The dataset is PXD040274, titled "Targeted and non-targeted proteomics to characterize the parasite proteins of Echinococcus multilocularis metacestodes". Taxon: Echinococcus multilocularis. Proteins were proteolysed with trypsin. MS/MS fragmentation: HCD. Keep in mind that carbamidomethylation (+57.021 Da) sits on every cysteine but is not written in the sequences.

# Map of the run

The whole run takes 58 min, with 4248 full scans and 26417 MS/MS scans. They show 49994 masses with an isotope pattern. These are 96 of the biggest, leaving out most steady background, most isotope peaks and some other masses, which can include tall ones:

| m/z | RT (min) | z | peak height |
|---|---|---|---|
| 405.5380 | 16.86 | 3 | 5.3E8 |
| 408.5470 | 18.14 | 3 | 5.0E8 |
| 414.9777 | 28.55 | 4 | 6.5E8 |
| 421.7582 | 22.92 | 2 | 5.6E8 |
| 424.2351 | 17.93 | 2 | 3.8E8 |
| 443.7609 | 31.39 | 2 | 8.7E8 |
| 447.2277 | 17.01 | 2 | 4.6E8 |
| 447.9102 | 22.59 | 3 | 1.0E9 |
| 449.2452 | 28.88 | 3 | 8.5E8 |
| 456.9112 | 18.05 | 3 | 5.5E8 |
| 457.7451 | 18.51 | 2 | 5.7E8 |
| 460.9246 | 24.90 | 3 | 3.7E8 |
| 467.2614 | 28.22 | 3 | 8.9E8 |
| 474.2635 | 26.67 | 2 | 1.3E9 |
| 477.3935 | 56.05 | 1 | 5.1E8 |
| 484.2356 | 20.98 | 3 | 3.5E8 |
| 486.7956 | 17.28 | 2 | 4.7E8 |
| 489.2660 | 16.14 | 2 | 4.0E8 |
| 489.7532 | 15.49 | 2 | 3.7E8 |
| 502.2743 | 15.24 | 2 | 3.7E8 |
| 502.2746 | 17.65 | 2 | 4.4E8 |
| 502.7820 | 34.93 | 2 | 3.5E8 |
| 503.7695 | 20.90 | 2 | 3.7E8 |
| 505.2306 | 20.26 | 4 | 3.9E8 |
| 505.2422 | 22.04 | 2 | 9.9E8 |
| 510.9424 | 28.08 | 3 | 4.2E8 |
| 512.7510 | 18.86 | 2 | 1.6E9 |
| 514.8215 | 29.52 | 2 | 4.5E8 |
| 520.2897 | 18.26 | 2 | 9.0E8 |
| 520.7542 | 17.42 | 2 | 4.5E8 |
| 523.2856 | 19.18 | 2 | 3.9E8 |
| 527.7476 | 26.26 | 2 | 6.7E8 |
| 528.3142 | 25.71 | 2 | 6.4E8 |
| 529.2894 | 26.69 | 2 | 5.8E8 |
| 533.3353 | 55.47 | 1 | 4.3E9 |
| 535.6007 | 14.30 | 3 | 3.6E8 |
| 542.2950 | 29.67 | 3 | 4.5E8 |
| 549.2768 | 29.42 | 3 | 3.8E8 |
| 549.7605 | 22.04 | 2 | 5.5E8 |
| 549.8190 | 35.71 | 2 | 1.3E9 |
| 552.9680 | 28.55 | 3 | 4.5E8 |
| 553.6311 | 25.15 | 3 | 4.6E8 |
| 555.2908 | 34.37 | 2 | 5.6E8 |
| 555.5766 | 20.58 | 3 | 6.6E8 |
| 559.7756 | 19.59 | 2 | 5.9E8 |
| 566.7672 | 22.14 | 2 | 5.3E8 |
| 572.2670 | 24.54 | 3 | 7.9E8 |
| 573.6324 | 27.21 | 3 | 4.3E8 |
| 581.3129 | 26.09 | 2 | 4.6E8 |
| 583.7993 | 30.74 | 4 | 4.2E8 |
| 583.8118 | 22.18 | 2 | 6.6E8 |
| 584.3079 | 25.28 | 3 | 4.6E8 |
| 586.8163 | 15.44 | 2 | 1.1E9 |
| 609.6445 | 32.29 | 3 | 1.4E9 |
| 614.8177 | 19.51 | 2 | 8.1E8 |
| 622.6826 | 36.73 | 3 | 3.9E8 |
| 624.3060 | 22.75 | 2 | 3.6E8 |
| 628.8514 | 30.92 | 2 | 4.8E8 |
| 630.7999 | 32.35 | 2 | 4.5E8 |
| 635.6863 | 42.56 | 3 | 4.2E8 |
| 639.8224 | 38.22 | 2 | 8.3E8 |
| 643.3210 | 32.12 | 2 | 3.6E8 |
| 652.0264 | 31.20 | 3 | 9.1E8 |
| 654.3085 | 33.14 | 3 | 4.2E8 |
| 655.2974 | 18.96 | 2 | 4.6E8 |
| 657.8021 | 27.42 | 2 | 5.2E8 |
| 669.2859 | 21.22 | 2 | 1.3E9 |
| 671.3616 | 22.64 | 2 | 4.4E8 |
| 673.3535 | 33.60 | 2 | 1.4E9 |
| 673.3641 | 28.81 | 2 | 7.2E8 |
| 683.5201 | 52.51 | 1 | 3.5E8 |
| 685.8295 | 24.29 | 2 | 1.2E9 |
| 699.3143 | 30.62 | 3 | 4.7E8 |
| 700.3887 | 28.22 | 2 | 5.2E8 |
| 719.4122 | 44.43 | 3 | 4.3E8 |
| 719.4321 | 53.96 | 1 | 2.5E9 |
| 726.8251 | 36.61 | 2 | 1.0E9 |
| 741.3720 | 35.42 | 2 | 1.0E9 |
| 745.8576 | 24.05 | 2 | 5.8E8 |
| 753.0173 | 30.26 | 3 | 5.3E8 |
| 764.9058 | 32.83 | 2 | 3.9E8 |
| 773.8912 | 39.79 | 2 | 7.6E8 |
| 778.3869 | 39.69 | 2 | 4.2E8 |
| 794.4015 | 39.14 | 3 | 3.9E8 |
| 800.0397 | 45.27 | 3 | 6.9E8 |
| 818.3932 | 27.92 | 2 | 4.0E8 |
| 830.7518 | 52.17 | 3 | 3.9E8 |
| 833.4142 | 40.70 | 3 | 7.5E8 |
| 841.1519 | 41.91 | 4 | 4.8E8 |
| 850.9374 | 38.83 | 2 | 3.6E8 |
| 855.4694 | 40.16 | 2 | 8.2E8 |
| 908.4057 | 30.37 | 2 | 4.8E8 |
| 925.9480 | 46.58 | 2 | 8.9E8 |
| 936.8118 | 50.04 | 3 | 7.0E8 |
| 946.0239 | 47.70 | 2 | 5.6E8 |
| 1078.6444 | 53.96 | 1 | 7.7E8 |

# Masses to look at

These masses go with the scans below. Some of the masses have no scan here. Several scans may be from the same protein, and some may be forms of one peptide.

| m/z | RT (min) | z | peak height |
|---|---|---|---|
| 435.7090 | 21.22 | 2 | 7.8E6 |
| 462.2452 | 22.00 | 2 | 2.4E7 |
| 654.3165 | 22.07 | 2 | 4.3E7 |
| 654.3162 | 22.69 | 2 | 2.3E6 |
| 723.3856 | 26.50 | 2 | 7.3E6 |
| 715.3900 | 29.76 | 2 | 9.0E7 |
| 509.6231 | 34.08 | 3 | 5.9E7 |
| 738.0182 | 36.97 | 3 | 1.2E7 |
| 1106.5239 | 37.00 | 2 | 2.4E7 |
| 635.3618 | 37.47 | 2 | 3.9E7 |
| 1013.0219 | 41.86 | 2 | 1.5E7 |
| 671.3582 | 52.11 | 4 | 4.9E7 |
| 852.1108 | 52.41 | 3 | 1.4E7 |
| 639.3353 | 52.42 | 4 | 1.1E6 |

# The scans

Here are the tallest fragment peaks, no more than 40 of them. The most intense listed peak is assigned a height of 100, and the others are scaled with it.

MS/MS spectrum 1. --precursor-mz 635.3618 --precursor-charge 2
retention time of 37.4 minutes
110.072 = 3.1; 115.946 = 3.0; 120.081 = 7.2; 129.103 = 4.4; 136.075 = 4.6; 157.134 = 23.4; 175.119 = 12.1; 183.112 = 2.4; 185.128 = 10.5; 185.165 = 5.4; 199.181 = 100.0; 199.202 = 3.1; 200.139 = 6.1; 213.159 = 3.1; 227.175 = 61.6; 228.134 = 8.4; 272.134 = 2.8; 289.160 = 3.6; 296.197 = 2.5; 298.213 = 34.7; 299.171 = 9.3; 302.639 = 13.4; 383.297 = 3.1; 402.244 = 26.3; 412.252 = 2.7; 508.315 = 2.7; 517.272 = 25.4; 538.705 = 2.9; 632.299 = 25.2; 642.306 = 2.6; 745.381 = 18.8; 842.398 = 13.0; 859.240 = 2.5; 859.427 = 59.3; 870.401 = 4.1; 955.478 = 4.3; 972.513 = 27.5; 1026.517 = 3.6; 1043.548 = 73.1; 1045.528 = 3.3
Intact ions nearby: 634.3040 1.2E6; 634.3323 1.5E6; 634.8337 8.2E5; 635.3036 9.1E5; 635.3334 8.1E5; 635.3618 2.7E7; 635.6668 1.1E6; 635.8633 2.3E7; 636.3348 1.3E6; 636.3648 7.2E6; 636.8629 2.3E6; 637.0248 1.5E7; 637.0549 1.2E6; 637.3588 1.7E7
Call: LIAINLDDLNR (almost certain, 99%)
Protein: Prolyl endopeptidase (A0A068YA74)
Annotation: 199.181 (a2+) | 1043.548 (y9+) | 227.175 (b2+) | 859.427 (y7+) | 298.213 (b3+) | 972.513 (y8+) | 402.244 (y3+) | 517.272 (y4+) | 632.299 (y5+) | 157.134 (int(IA-CO)) | 745.381 (y6+) | 842.398 (y7-NH3+) | 175.119 (y1+) | 185.128 (int(IA)) | 299.171 (int(AIN)) | 228.134 (int(IN)) | 200.139 (int(IN-CO)) | 955.478 (y8-NH3+) | 1026.517 (y9-NH3+) | 289.160 (y2+) | 272.134 (y2-NH3+) | 412.252 (int(IAIN)) | 508.315 (b5-NH3+)

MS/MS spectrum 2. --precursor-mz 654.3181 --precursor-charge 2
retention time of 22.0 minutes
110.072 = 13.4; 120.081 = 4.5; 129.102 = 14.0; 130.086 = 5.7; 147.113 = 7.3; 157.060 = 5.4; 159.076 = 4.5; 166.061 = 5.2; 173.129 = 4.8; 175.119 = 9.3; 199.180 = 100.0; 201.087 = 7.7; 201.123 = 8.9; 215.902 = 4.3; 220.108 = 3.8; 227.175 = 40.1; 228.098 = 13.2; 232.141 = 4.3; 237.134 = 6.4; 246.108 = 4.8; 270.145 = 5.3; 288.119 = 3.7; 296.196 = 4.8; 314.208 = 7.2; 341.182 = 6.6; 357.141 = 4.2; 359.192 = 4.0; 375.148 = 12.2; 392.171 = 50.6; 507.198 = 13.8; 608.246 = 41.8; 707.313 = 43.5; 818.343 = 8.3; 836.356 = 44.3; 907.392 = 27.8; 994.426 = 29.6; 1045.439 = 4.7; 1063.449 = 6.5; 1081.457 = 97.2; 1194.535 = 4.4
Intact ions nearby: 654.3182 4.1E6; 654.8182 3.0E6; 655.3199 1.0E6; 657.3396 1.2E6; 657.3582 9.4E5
Call: LLSSAEVTDCGR (almost certain, 99%)
Protein: Prolyl endopeptidase (A0A068YA74)
Annotation: 199.180 (a2+) | 1081.457 (y10+) | 392.171 (y3+) | 836.356 (y7+) | 707.313 (y6+) | 608.246 (y5+) | 227.175 (b2+) | 994.426 (y9+) | 907.392 (y8+) | 507.198 (y4+) | 228.098 (int(SSA-H2O)) | 375.148 (y3-NH3+) | 175.119 (y1+) | 201.123 (int(LS)) | 818.343 (y7-H2O+) | 201.087 (int(AE)) | 314.208 (b3+) | 1063.449 (y10-H2O+) | 296.196 (b3-H2O+) | 246.108 (int(SSA)) | 173.129 (int(LS-CO)) | 159.076 (int(SA)) | 1194.535 (y11+) | 232.141 (y2+) | 359.192 (int(LSSA)) | 288.119 (int(SAE))

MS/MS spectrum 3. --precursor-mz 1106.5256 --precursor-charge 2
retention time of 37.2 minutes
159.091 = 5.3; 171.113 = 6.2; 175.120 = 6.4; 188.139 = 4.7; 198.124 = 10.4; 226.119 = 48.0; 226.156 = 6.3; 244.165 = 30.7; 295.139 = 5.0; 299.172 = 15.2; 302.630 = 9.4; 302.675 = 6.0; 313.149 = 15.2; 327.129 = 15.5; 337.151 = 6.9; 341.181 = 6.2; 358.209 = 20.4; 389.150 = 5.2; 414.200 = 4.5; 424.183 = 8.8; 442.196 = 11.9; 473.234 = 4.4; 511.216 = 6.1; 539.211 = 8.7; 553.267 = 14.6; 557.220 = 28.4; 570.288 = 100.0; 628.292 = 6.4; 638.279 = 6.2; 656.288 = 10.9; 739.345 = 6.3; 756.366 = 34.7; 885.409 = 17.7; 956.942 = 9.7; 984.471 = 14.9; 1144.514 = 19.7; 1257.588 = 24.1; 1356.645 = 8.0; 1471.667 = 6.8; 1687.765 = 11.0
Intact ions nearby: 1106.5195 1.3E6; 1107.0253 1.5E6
Call: LGQPQSEDVLCVEWPDNPK at M+1 (almost certain, 99%)
Protein: Prolyl endopeptidase (A0A068YA74)
Annotation: 570.288 (y5+) | 226.119 (int(QP)) | 756.366 (y6+) | 244.165 (y2+) | 557.220 (int(PQSED)) | 1257.588 (y10+) | 358.209 (y3+) | 1144.514 (y9+) | 885.409 (y7+) | 327.129 (int(PDN)) | 313.149 (int(PQS)) | 299.172 (b3+) | 984.471 (y8+) | 553.267 (y5-NH3+) | 442.196 (int(PQSE)) | 1687.765 (y14+) | 656.288 (int(PQSEDV)) | 198.124 (int(QP-CO)) | 956.942 (y16++) | 424.183 (int(PDNP)) | 1356.645 (y11+) | 1471.667 (y12+) | 226.156 (y2-H2O+) | 739.345 (y6-NH3+) | 341.181 (y3-NH3+) | 171.113 (b2+) | 159.091 (immonium W) | 389.150 (int(CVE)) | 295.139 (int(PQS-H2O)) | 473.234 (y4+)

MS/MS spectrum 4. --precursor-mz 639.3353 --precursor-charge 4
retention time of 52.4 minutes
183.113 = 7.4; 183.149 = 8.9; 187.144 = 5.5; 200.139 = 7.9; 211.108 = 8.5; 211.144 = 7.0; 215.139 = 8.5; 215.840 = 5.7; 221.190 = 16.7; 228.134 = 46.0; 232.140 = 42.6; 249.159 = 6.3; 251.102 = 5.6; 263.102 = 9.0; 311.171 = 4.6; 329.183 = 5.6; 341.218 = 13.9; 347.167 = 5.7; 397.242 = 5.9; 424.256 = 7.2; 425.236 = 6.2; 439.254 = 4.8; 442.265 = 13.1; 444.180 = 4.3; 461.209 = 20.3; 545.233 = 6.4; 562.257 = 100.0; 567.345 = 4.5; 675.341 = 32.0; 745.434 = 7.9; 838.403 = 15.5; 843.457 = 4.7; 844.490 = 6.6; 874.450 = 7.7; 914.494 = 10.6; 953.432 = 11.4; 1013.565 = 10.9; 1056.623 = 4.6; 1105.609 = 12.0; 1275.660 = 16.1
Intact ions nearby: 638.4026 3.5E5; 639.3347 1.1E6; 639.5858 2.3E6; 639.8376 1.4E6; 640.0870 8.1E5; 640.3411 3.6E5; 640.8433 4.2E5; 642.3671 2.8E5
Call: LNLTPILDKFEAVFDYITNDGR (highly likely, 90%)
Protein: Prolyl endopeptidase (A0A068YA74)
Annotation: 562.257 (y5+) | 228.134 (b2+) | 232.140 (y2+) | 675.341 (y6+) | 461.209 (y4+) | 838.403 (y7+) | 341.218 (b3+) | 442.265 (b4+) | 953.432 (y8+) | 263.102 (int(FD)) | 183.149 (int(PI-CO)) | 215.139 (int(LT)) | 211.108 (b2-NH3+) | 200.139 (a2+) | 424.256 (b4-H2O+) | 211.144 (int(PI)) | 545.233 (y5-NH3+) | 425.236 (b4-NH3+) | 347.167 (y3+) | 329.183 (int(NLT)) | 187.144 (int(LT-CO)) | 439.254 (int(PILD)) | 311.171 (int(NLT-H2O)) | 444.180 (y4-NH3+)

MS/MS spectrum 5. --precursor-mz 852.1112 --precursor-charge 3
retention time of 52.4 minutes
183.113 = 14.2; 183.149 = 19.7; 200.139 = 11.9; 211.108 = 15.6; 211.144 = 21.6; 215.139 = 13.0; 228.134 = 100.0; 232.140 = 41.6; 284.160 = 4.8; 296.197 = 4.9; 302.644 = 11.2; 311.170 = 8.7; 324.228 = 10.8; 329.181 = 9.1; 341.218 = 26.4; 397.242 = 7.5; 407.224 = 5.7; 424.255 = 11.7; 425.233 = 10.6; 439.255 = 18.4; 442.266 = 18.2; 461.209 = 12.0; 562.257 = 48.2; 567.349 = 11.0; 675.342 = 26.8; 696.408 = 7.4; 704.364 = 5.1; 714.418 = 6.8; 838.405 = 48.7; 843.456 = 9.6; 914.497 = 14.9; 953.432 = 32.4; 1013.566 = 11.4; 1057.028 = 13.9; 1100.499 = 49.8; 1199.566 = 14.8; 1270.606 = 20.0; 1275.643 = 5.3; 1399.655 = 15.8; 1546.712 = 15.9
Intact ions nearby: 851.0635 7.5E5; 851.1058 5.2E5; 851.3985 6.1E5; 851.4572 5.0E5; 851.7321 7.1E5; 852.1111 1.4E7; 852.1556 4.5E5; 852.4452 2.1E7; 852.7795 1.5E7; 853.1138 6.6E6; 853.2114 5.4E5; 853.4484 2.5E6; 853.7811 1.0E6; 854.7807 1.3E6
The same neutral mass as scan 4, in a different charge state and at about the same time. Shared peaks include that scan's b3+, b4+, y2+, y4+, y5+, y6+, y7+ and y8+.
Call: LNLTPILDKFEAVFDYITNDGR (almost certain, 99%)
Protein: Prolyl endopeptidase (A0A068YA74)
Annotation: 228.134 (b2+) | 1100.499 (y9+) | 838.405 (y7+) | 562.257 (y5+) | 232.140 (y2+) | 953.432 (y8+) | 675.342 (y6+) | 341.218 (b3+) | 211.144 (int(PI)) | 1270.606 (y11+) | 183.149 (int(PI-CO)) | 439.255 (int(PILD)) | 442.266 (b4+) | 1546.712 (y13+) | 1399.655 (y12+) | 211.108 (b2-NH3+) | 1199.566 (y10+) | 1057.028 (y18++) | 215.139 (int(LT)) | 461.209 (y4+) | 200.139 (a2+) | 424.255 (b4-H2O+) | 567.349 (int(PILDK)) | 324.228 (int(PIL)) | 329.181 (int(NLT)) | 311.170 (int(NLT-H2O)) | 714.418 (int(PILDKF))

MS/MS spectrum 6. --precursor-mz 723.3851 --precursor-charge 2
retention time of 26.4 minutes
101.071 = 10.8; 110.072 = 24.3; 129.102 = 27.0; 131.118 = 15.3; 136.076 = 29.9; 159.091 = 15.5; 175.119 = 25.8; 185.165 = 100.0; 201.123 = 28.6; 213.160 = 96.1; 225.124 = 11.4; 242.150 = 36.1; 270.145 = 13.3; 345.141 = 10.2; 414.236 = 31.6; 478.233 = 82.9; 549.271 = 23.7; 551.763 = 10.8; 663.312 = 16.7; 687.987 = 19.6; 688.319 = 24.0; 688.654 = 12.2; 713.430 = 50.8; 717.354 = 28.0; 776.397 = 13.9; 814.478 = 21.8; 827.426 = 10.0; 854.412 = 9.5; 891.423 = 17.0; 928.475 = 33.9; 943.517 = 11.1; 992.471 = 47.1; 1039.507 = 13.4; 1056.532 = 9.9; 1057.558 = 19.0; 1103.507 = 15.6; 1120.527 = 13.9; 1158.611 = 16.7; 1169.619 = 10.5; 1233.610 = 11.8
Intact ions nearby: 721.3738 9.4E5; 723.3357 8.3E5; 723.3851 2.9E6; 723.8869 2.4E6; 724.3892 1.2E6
Call: VIIQTDLNAPM[+15.9949]SK (almost certain, 99%)
Protein: Prolyl endopeptidase (A0A068YA74)
Annotation: 185.165 (a2+) | 213.160 (b2+) | 478.233 (y4+) | 992.471 (y9+) | 242.150 (int(IQ)) | 928.475 (y9-CH4SO+) | 414.236 (y4-CH4SO+) | 129.102 (y1-H2O+) | 549.271 (y5+) | 891.423 (y8+) | 663.312 (y6+) | 1103.507 (y10-NH3+) | 776.397 (y7+) | 1120.527 (y10+) | 1233.610 (y11+) | 551.763 (y10-H2O++) | 101.071 (immonium Q) | 1169.619 (y11-CH4SO+) | 345.141 (int(QTD)) | 827.426 (y8-CH4SO+) | 1056.532 (y10-CH4SO+)

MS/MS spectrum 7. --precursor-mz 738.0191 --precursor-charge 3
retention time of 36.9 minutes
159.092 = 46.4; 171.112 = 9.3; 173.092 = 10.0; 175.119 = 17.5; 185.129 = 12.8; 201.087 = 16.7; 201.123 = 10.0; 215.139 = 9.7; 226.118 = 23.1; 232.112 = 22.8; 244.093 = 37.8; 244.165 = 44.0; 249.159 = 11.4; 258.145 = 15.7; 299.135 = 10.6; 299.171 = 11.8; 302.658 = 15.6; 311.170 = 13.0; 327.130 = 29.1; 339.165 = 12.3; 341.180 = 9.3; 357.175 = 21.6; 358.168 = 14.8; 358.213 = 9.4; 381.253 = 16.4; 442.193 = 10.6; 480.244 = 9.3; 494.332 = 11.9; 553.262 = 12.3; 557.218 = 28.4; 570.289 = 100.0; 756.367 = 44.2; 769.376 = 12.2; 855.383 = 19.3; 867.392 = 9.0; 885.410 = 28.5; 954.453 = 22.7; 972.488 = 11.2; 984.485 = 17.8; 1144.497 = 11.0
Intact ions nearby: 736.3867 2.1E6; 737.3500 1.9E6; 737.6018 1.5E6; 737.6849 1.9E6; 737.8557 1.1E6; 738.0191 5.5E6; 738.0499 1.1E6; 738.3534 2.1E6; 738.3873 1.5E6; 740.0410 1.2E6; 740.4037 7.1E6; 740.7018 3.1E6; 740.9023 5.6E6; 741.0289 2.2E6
Call: LGQPQSEDVLCVEWPDNPK at M+1 (almost certain, 99%)
Protein: Prolyl endopeptidase (A0A068YA74)
Annotation: 570.289 (y5+) | 159.092 (immonium W) | 756.367 (y6+) | 244.165 (y2+) | 327.130 (int(PDN)) | 885.410 (y7+) | 557.218 (int(PQSED)) | 226.118 (int(QP)) | 954.453 (b9+) | 855.383 (b8+) | 984.485 (y8+) | 553.262 (y5-NH3+) | 299.171 (b3+) | 442.193 (int(PQSE)) | 171.112 (b2+) | 341.180 (y3-NH3+) | 867.392 (y7-H2O+)

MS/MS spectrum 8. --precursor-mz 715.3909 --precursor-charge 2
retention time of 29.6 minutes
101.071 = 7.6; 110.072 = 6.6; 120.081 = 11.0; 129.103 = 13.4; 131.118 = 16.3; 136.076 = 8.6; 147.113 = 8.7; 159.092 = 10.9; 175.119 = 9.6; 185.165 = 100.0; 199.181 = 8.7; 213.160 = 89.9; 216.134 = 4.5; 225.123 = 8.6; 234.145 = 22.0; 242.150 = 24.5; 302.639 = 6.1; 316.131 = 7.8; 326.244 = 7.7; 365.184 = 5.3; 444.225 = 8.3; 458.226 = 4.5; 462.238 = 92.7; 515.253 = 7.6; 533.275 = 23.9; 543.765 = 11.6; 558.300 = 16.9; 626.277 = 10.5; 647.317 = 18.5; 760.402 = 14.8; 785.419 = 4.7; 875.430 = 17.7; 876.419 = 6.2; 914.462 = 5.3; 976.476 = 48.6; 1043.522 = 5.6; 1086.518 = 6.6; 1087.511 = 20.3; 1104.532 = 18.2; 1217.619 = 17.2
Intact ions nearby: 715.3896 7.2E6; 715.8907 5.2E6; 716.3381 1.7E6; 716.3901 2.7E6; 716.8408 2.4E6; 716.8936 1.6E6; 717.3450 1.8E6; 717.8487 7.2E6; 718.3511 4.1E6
Relative to scan 6, the neutral mass is about 15.99 Da lighter. Recurring here: that scan's b2+. Moved by the same mass: that scan's y4+ to 462.238, y5+ to 533.275, y6+ to 647.317, y7+ to 760.402, y8+ to 875.430.
Call: VIIQTDLNAPMSK (almost certain, 99%)
Protein: Prolyl endopeptidase (A0A068YA74)
Annotation: 185.165 (a2+) | 462.238 (y4+) | 213.160 (b2+) | 976.476 (y9+) | 242.150 (int(IQ)) | 533.275 (y5+) | 234.145 (y2+) | 1087.511 (y10-NH3+) | 647.317 (y6+) | 1104.532 (y10+) | 875.430 (y8+) | 1217.619 (y11+) | 760.402 (y7+) | 129.103 (y1-H2O+) | 543.765 (y10-H2O++) | 147.113 (y1+) | 444.225 (y4-H2O+) | 316.131 (int(PMS)) | 326.244 (b3+) | 101.071 (immonium Q) | 1086.518 (y10-H2O+) | 365.184 (y3+) | 458.226 (int(IQTD)) | 216.134 (y2-H2O+)

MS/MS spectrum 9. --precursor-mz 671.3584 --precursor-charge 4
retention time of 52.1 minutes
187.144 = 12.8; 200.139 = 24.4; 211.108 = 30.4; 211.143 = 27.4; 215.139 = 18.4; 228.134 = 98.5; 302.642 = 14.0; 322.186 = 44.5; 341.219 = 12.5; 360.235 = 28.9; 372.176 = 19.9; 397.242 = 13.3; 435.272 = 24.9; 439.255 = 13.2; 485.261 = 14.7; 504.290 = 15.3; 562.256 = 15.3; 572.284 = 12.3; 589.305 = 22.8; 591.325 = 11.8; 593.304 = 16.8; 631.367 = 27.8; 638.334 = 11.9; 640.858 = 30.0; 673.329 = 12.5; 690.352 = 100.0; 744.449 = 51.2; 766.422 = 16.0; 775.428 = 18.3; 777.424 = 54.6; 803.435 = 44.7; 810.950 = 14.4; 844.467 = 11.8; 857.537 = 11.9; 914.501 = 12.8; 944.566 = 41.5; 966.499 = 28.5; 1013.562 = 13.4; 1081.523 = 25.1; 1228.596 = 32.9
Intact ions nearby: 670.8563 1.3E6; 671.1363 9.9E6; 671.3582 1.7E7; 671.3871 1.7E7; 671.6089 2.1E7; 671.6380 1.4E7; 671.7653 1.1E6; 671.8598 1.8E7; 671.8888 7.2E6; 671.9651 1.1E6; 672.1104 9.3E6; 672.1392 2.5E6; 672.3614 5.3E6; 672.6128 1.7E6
Against scan 4, this peptide measures about 128.09 Da heavier. Shared peaks include that scan's b2+ and b3+. Shifted by that mass: scan 4's y2+ to 360.235 (y3+ here), y4+ to 589.305 (y5+ here), y5+ to 690.352 (y6+ here), y6+ to 803.435 (y7+ here), y7+ to 966.499 (y8+ here).
Call: LNLTPILDKFEAVFDYITNDGRK (highly likely, 90%)
Protein: Prolyl endopeptidase (A0A068YA74)
Annotation: 690.352 (y6+) | 228.134 (b2+) | 803.435 (y7+) | 1228.596 (y10+) | 211.108 (b2-NH3+) | 360.235 (y3+) | 966.499 (y8+) | 211.143 (int(PI)) | 1081.523 (y9+) | 200.139 (a2+) | 589.305 (y5+) | 215.139 (int(LT)) | 439.255 (int(PILD)) | 187.144 (int(LT-CO)) | 673.329 (y6-NH3+) | 341.219 (b3+)
Likely also present: AIHLLNDPHLGVVTSAVSLIEELIK (4+), giving 322.186 (b3+) | 435.272 (b4+) | 631.367 (y5+) | 744.449 (y6+) | 777.424 (b7+) | 857.537 (y7+) | 944.566 (y8+)

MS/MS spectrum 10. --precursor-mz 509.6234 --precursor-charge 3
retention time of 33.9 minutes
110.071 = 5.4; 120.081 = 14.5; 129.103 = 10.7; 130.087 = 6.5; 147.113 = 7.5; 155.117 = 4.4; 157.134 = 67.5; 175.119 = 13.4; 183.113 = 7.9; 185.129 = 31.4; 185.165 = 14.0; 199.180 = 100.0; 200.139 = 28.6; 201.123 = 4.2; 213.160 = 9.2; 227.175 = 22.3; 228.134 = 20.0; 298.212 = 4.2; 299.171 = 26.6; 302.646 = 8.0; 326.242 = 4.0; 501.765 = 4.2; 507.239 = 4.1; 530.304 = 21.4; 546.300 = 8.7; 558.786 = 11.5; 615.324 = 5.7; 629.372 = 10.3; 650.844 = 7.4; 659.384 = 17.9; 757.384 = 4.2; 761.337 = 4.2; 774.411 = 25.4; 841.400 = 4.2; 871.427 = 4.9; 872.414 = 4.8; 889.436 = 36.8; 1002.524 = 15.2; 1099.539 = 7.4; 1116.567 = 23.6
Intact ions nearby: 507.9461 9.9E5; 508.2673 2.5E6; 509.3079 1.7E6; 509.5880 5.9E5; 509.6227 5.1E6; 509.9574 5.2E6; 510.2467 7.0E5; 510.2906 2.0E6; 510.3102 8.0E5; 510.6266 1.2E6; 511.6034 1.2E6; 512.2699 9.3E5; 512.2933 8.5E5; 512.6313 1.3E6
Against scan 1, this peptide measures about 257.14 Da heavier. The peaks in common include that scan's b2+ and b3+. Moved by the same mass: scan 1's y2+ to 546.300 (y4+ here), y3+ to 659.384 (y5+ here), y4+ to 774.411 (y6+ here), y5+ to 889.436 (y7+ here), y6+ to 1002.524 (y8+ here).
Call: LIAINLDDLNREK (almost certain, 99%)
Protein: Prolyl endopeptidase (A0A068YA74)
Annotation: 199.180 (a2+) | 157.134 (int(IA-CO)) | 889.436 (y7+) | 185.129 (int(IA)) | 200.139 (int(IN-CO)) | 299.171 (int(AIN)) | 774.411 (y6+) | 1116.567 (y9+) | 227.175 (b2+) | 228.134 (int(IN)) | 659.384 (y5+) | 1002.524 (y8+) | 558.786 (y9++) | 129.103 (y1-H2O+) | 546.300 (y4+) | 147.113 (y1+) | 650.844 (y11++) | 1099.539 (y9-NH3+) | 130.087 (y1-NH3+) | 615.324 (y10++) | 871.427 (y7-H2O+) | 872.414 (y7-NH3+) | 501.765 (y8++) | 298.212 (b3+) | 757.384 (y6-NH3+)

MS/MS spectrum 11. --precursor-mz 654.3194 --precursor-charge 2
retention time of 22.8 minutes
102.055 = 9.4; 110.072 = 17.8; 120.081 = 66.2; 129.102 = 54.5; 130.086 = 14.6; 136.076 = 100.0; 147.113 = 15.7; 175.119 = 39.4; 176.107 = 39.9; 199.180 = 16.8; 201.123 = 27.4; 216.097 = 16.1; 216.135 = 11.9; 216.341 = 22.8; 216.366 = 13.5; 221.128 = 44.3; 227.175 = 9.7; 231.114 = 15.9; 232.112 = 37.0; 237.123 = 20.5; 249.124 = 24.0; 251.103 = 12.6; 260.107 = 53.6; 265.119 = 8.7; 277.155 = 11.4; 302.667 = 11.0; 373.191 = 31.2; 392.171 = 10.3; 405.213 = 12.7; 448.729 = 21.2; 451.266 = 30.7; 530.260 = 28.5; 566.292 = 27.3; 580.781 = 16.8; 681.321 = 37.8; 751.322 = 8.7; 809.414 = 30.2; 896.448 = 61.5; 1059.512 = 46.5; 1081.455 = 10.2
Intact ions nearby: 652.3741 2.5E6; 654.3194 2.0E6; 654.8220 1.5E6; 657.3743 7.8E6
Same precursor as scan 2. The peaks in common include scan 2's b2+, y1+, y3+ and y10+.
Call: LLSSAEVTDCGR (highly likely, 90%)
Protein: Prolyl endopeptidase (A0A068YA74)
Annotation: 175.119 (y1+) | 199.180 (a2+) | 392.171 (y3+) | 1081.455 (y10+) | 227.175 (b2+) | 102.055 (immonium E)

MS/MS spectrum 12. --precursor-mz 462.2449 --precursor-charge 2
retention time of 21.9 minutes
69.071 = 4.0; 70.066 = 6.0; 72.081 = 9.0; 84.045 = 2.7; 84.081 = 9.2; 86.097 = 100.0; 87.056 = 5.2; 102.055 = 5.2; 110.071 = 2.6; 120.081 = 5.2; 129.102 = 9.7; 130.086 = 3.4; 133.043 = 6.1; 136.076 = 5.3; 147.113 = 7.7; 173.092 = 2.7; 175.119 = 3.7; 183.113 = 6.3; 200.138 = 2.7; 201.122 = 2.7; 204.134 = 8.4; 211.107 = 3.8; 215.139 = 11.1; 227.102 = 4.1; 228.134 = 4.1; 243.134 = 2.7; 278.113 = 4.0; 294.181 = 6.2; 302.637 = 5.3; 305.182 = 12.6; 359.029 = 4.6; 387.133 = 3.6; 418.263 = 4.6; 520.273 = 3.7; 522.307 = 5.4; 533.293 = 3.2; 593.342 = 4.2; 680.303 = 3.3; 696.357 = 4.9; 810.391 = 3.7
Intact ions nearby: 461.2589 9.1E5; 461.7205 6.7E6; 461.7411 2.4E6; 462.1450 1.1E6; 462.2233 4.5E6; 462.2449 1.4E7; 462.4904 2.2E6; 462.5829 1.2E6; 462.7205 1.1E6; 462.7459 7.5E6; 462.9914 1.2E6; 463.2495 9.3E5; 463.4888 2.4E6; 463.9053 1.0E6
Call: INYDITGK (almost certain, 99%)
Protein: Prolyl endopeptidase (A0A068YA74)
Annotation: 86.097 (immonium L/I) | 305.182 (y3+) | 215.139 (int(IT)) | 129.102 (y1-H2O+) | 84.081 (immonium K-NH3) | 204.134 (y2+) | 147.113 (y1+) | 136.076 (immonium Y) | 87.056 (immonium N) | 696.357 (y6+) | 418.263 (y4+) | 228.134 (b2+) | 278.113 (int(NY)) | 211.107 (b2-NH3+) | 130.086 (y1-NH3+) | 533.293 (y5+) | 200.138 (a2+) | 201.122 (y4-NH3++)

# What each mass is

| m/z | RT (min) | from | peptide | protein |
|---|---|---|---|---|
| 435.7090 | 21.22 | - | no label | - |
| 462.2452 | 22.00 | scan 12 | INYDITGK | Prolyl endopeptidase (A0A068YA74) |
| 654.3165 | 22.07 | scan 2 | LLSSAEVTDCGR | Prolyl endopeptidase (A0A068YA74) |
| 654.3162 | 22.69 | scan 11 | LLSSAEVTDCGR | Prolyl endopeptidase (A0A068YA74) |
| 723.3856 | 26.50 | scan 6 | VIIQTDLNAPM[+15.9949]SK | Prolyl endopeptidase (A0A068YA74) |
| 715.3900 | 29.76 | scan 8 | VIIQTDLNAPMSK | Prolyl endopeptidase (A0A068YA74) |
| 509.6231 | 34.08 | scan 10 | LIAINLDDLNREK | Prolyl endopeptidase (A0A068YA74) |
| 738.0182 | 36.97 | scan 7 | LGQPQSEDVLCVEWPDNPK at M+1 | Prolyl endopeptidase (A0A068YA74) |
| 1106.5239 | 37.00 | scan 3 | LGQPQSEDVLCVEWPDNPK at M+1 | Prolyl endopeptidase (A0A068YA74) |
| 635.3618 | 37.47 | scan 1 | LIAINLDDLNR | Prolyl endopeptidase (A0A068YA74) |
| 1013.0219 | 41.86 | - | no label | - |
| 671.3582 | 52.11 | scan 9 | LNLTPILDKFEAVFDYITNDGRK | Prolyl endopeptidase (A0A068YA74) |
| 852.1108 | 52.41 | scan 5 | LNLTPILDKFEAVFDYITNDGR | Prolyl endopeptidase (A0A068YA74) |
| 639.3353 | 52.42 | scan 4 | LNLTPILDKFEAVFDYITNDGR | Prolyl endopeptidase (A0A068YA74) |

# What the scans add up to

- Scans 1, 2, 3, 4, 5, 6, 7, 8, 9, 10, 11 and 12: 8 peptides of Prolyl endopeptidase (A0A068YA74). These scans cover residues 214-244 and 268-324 of its 710 residues.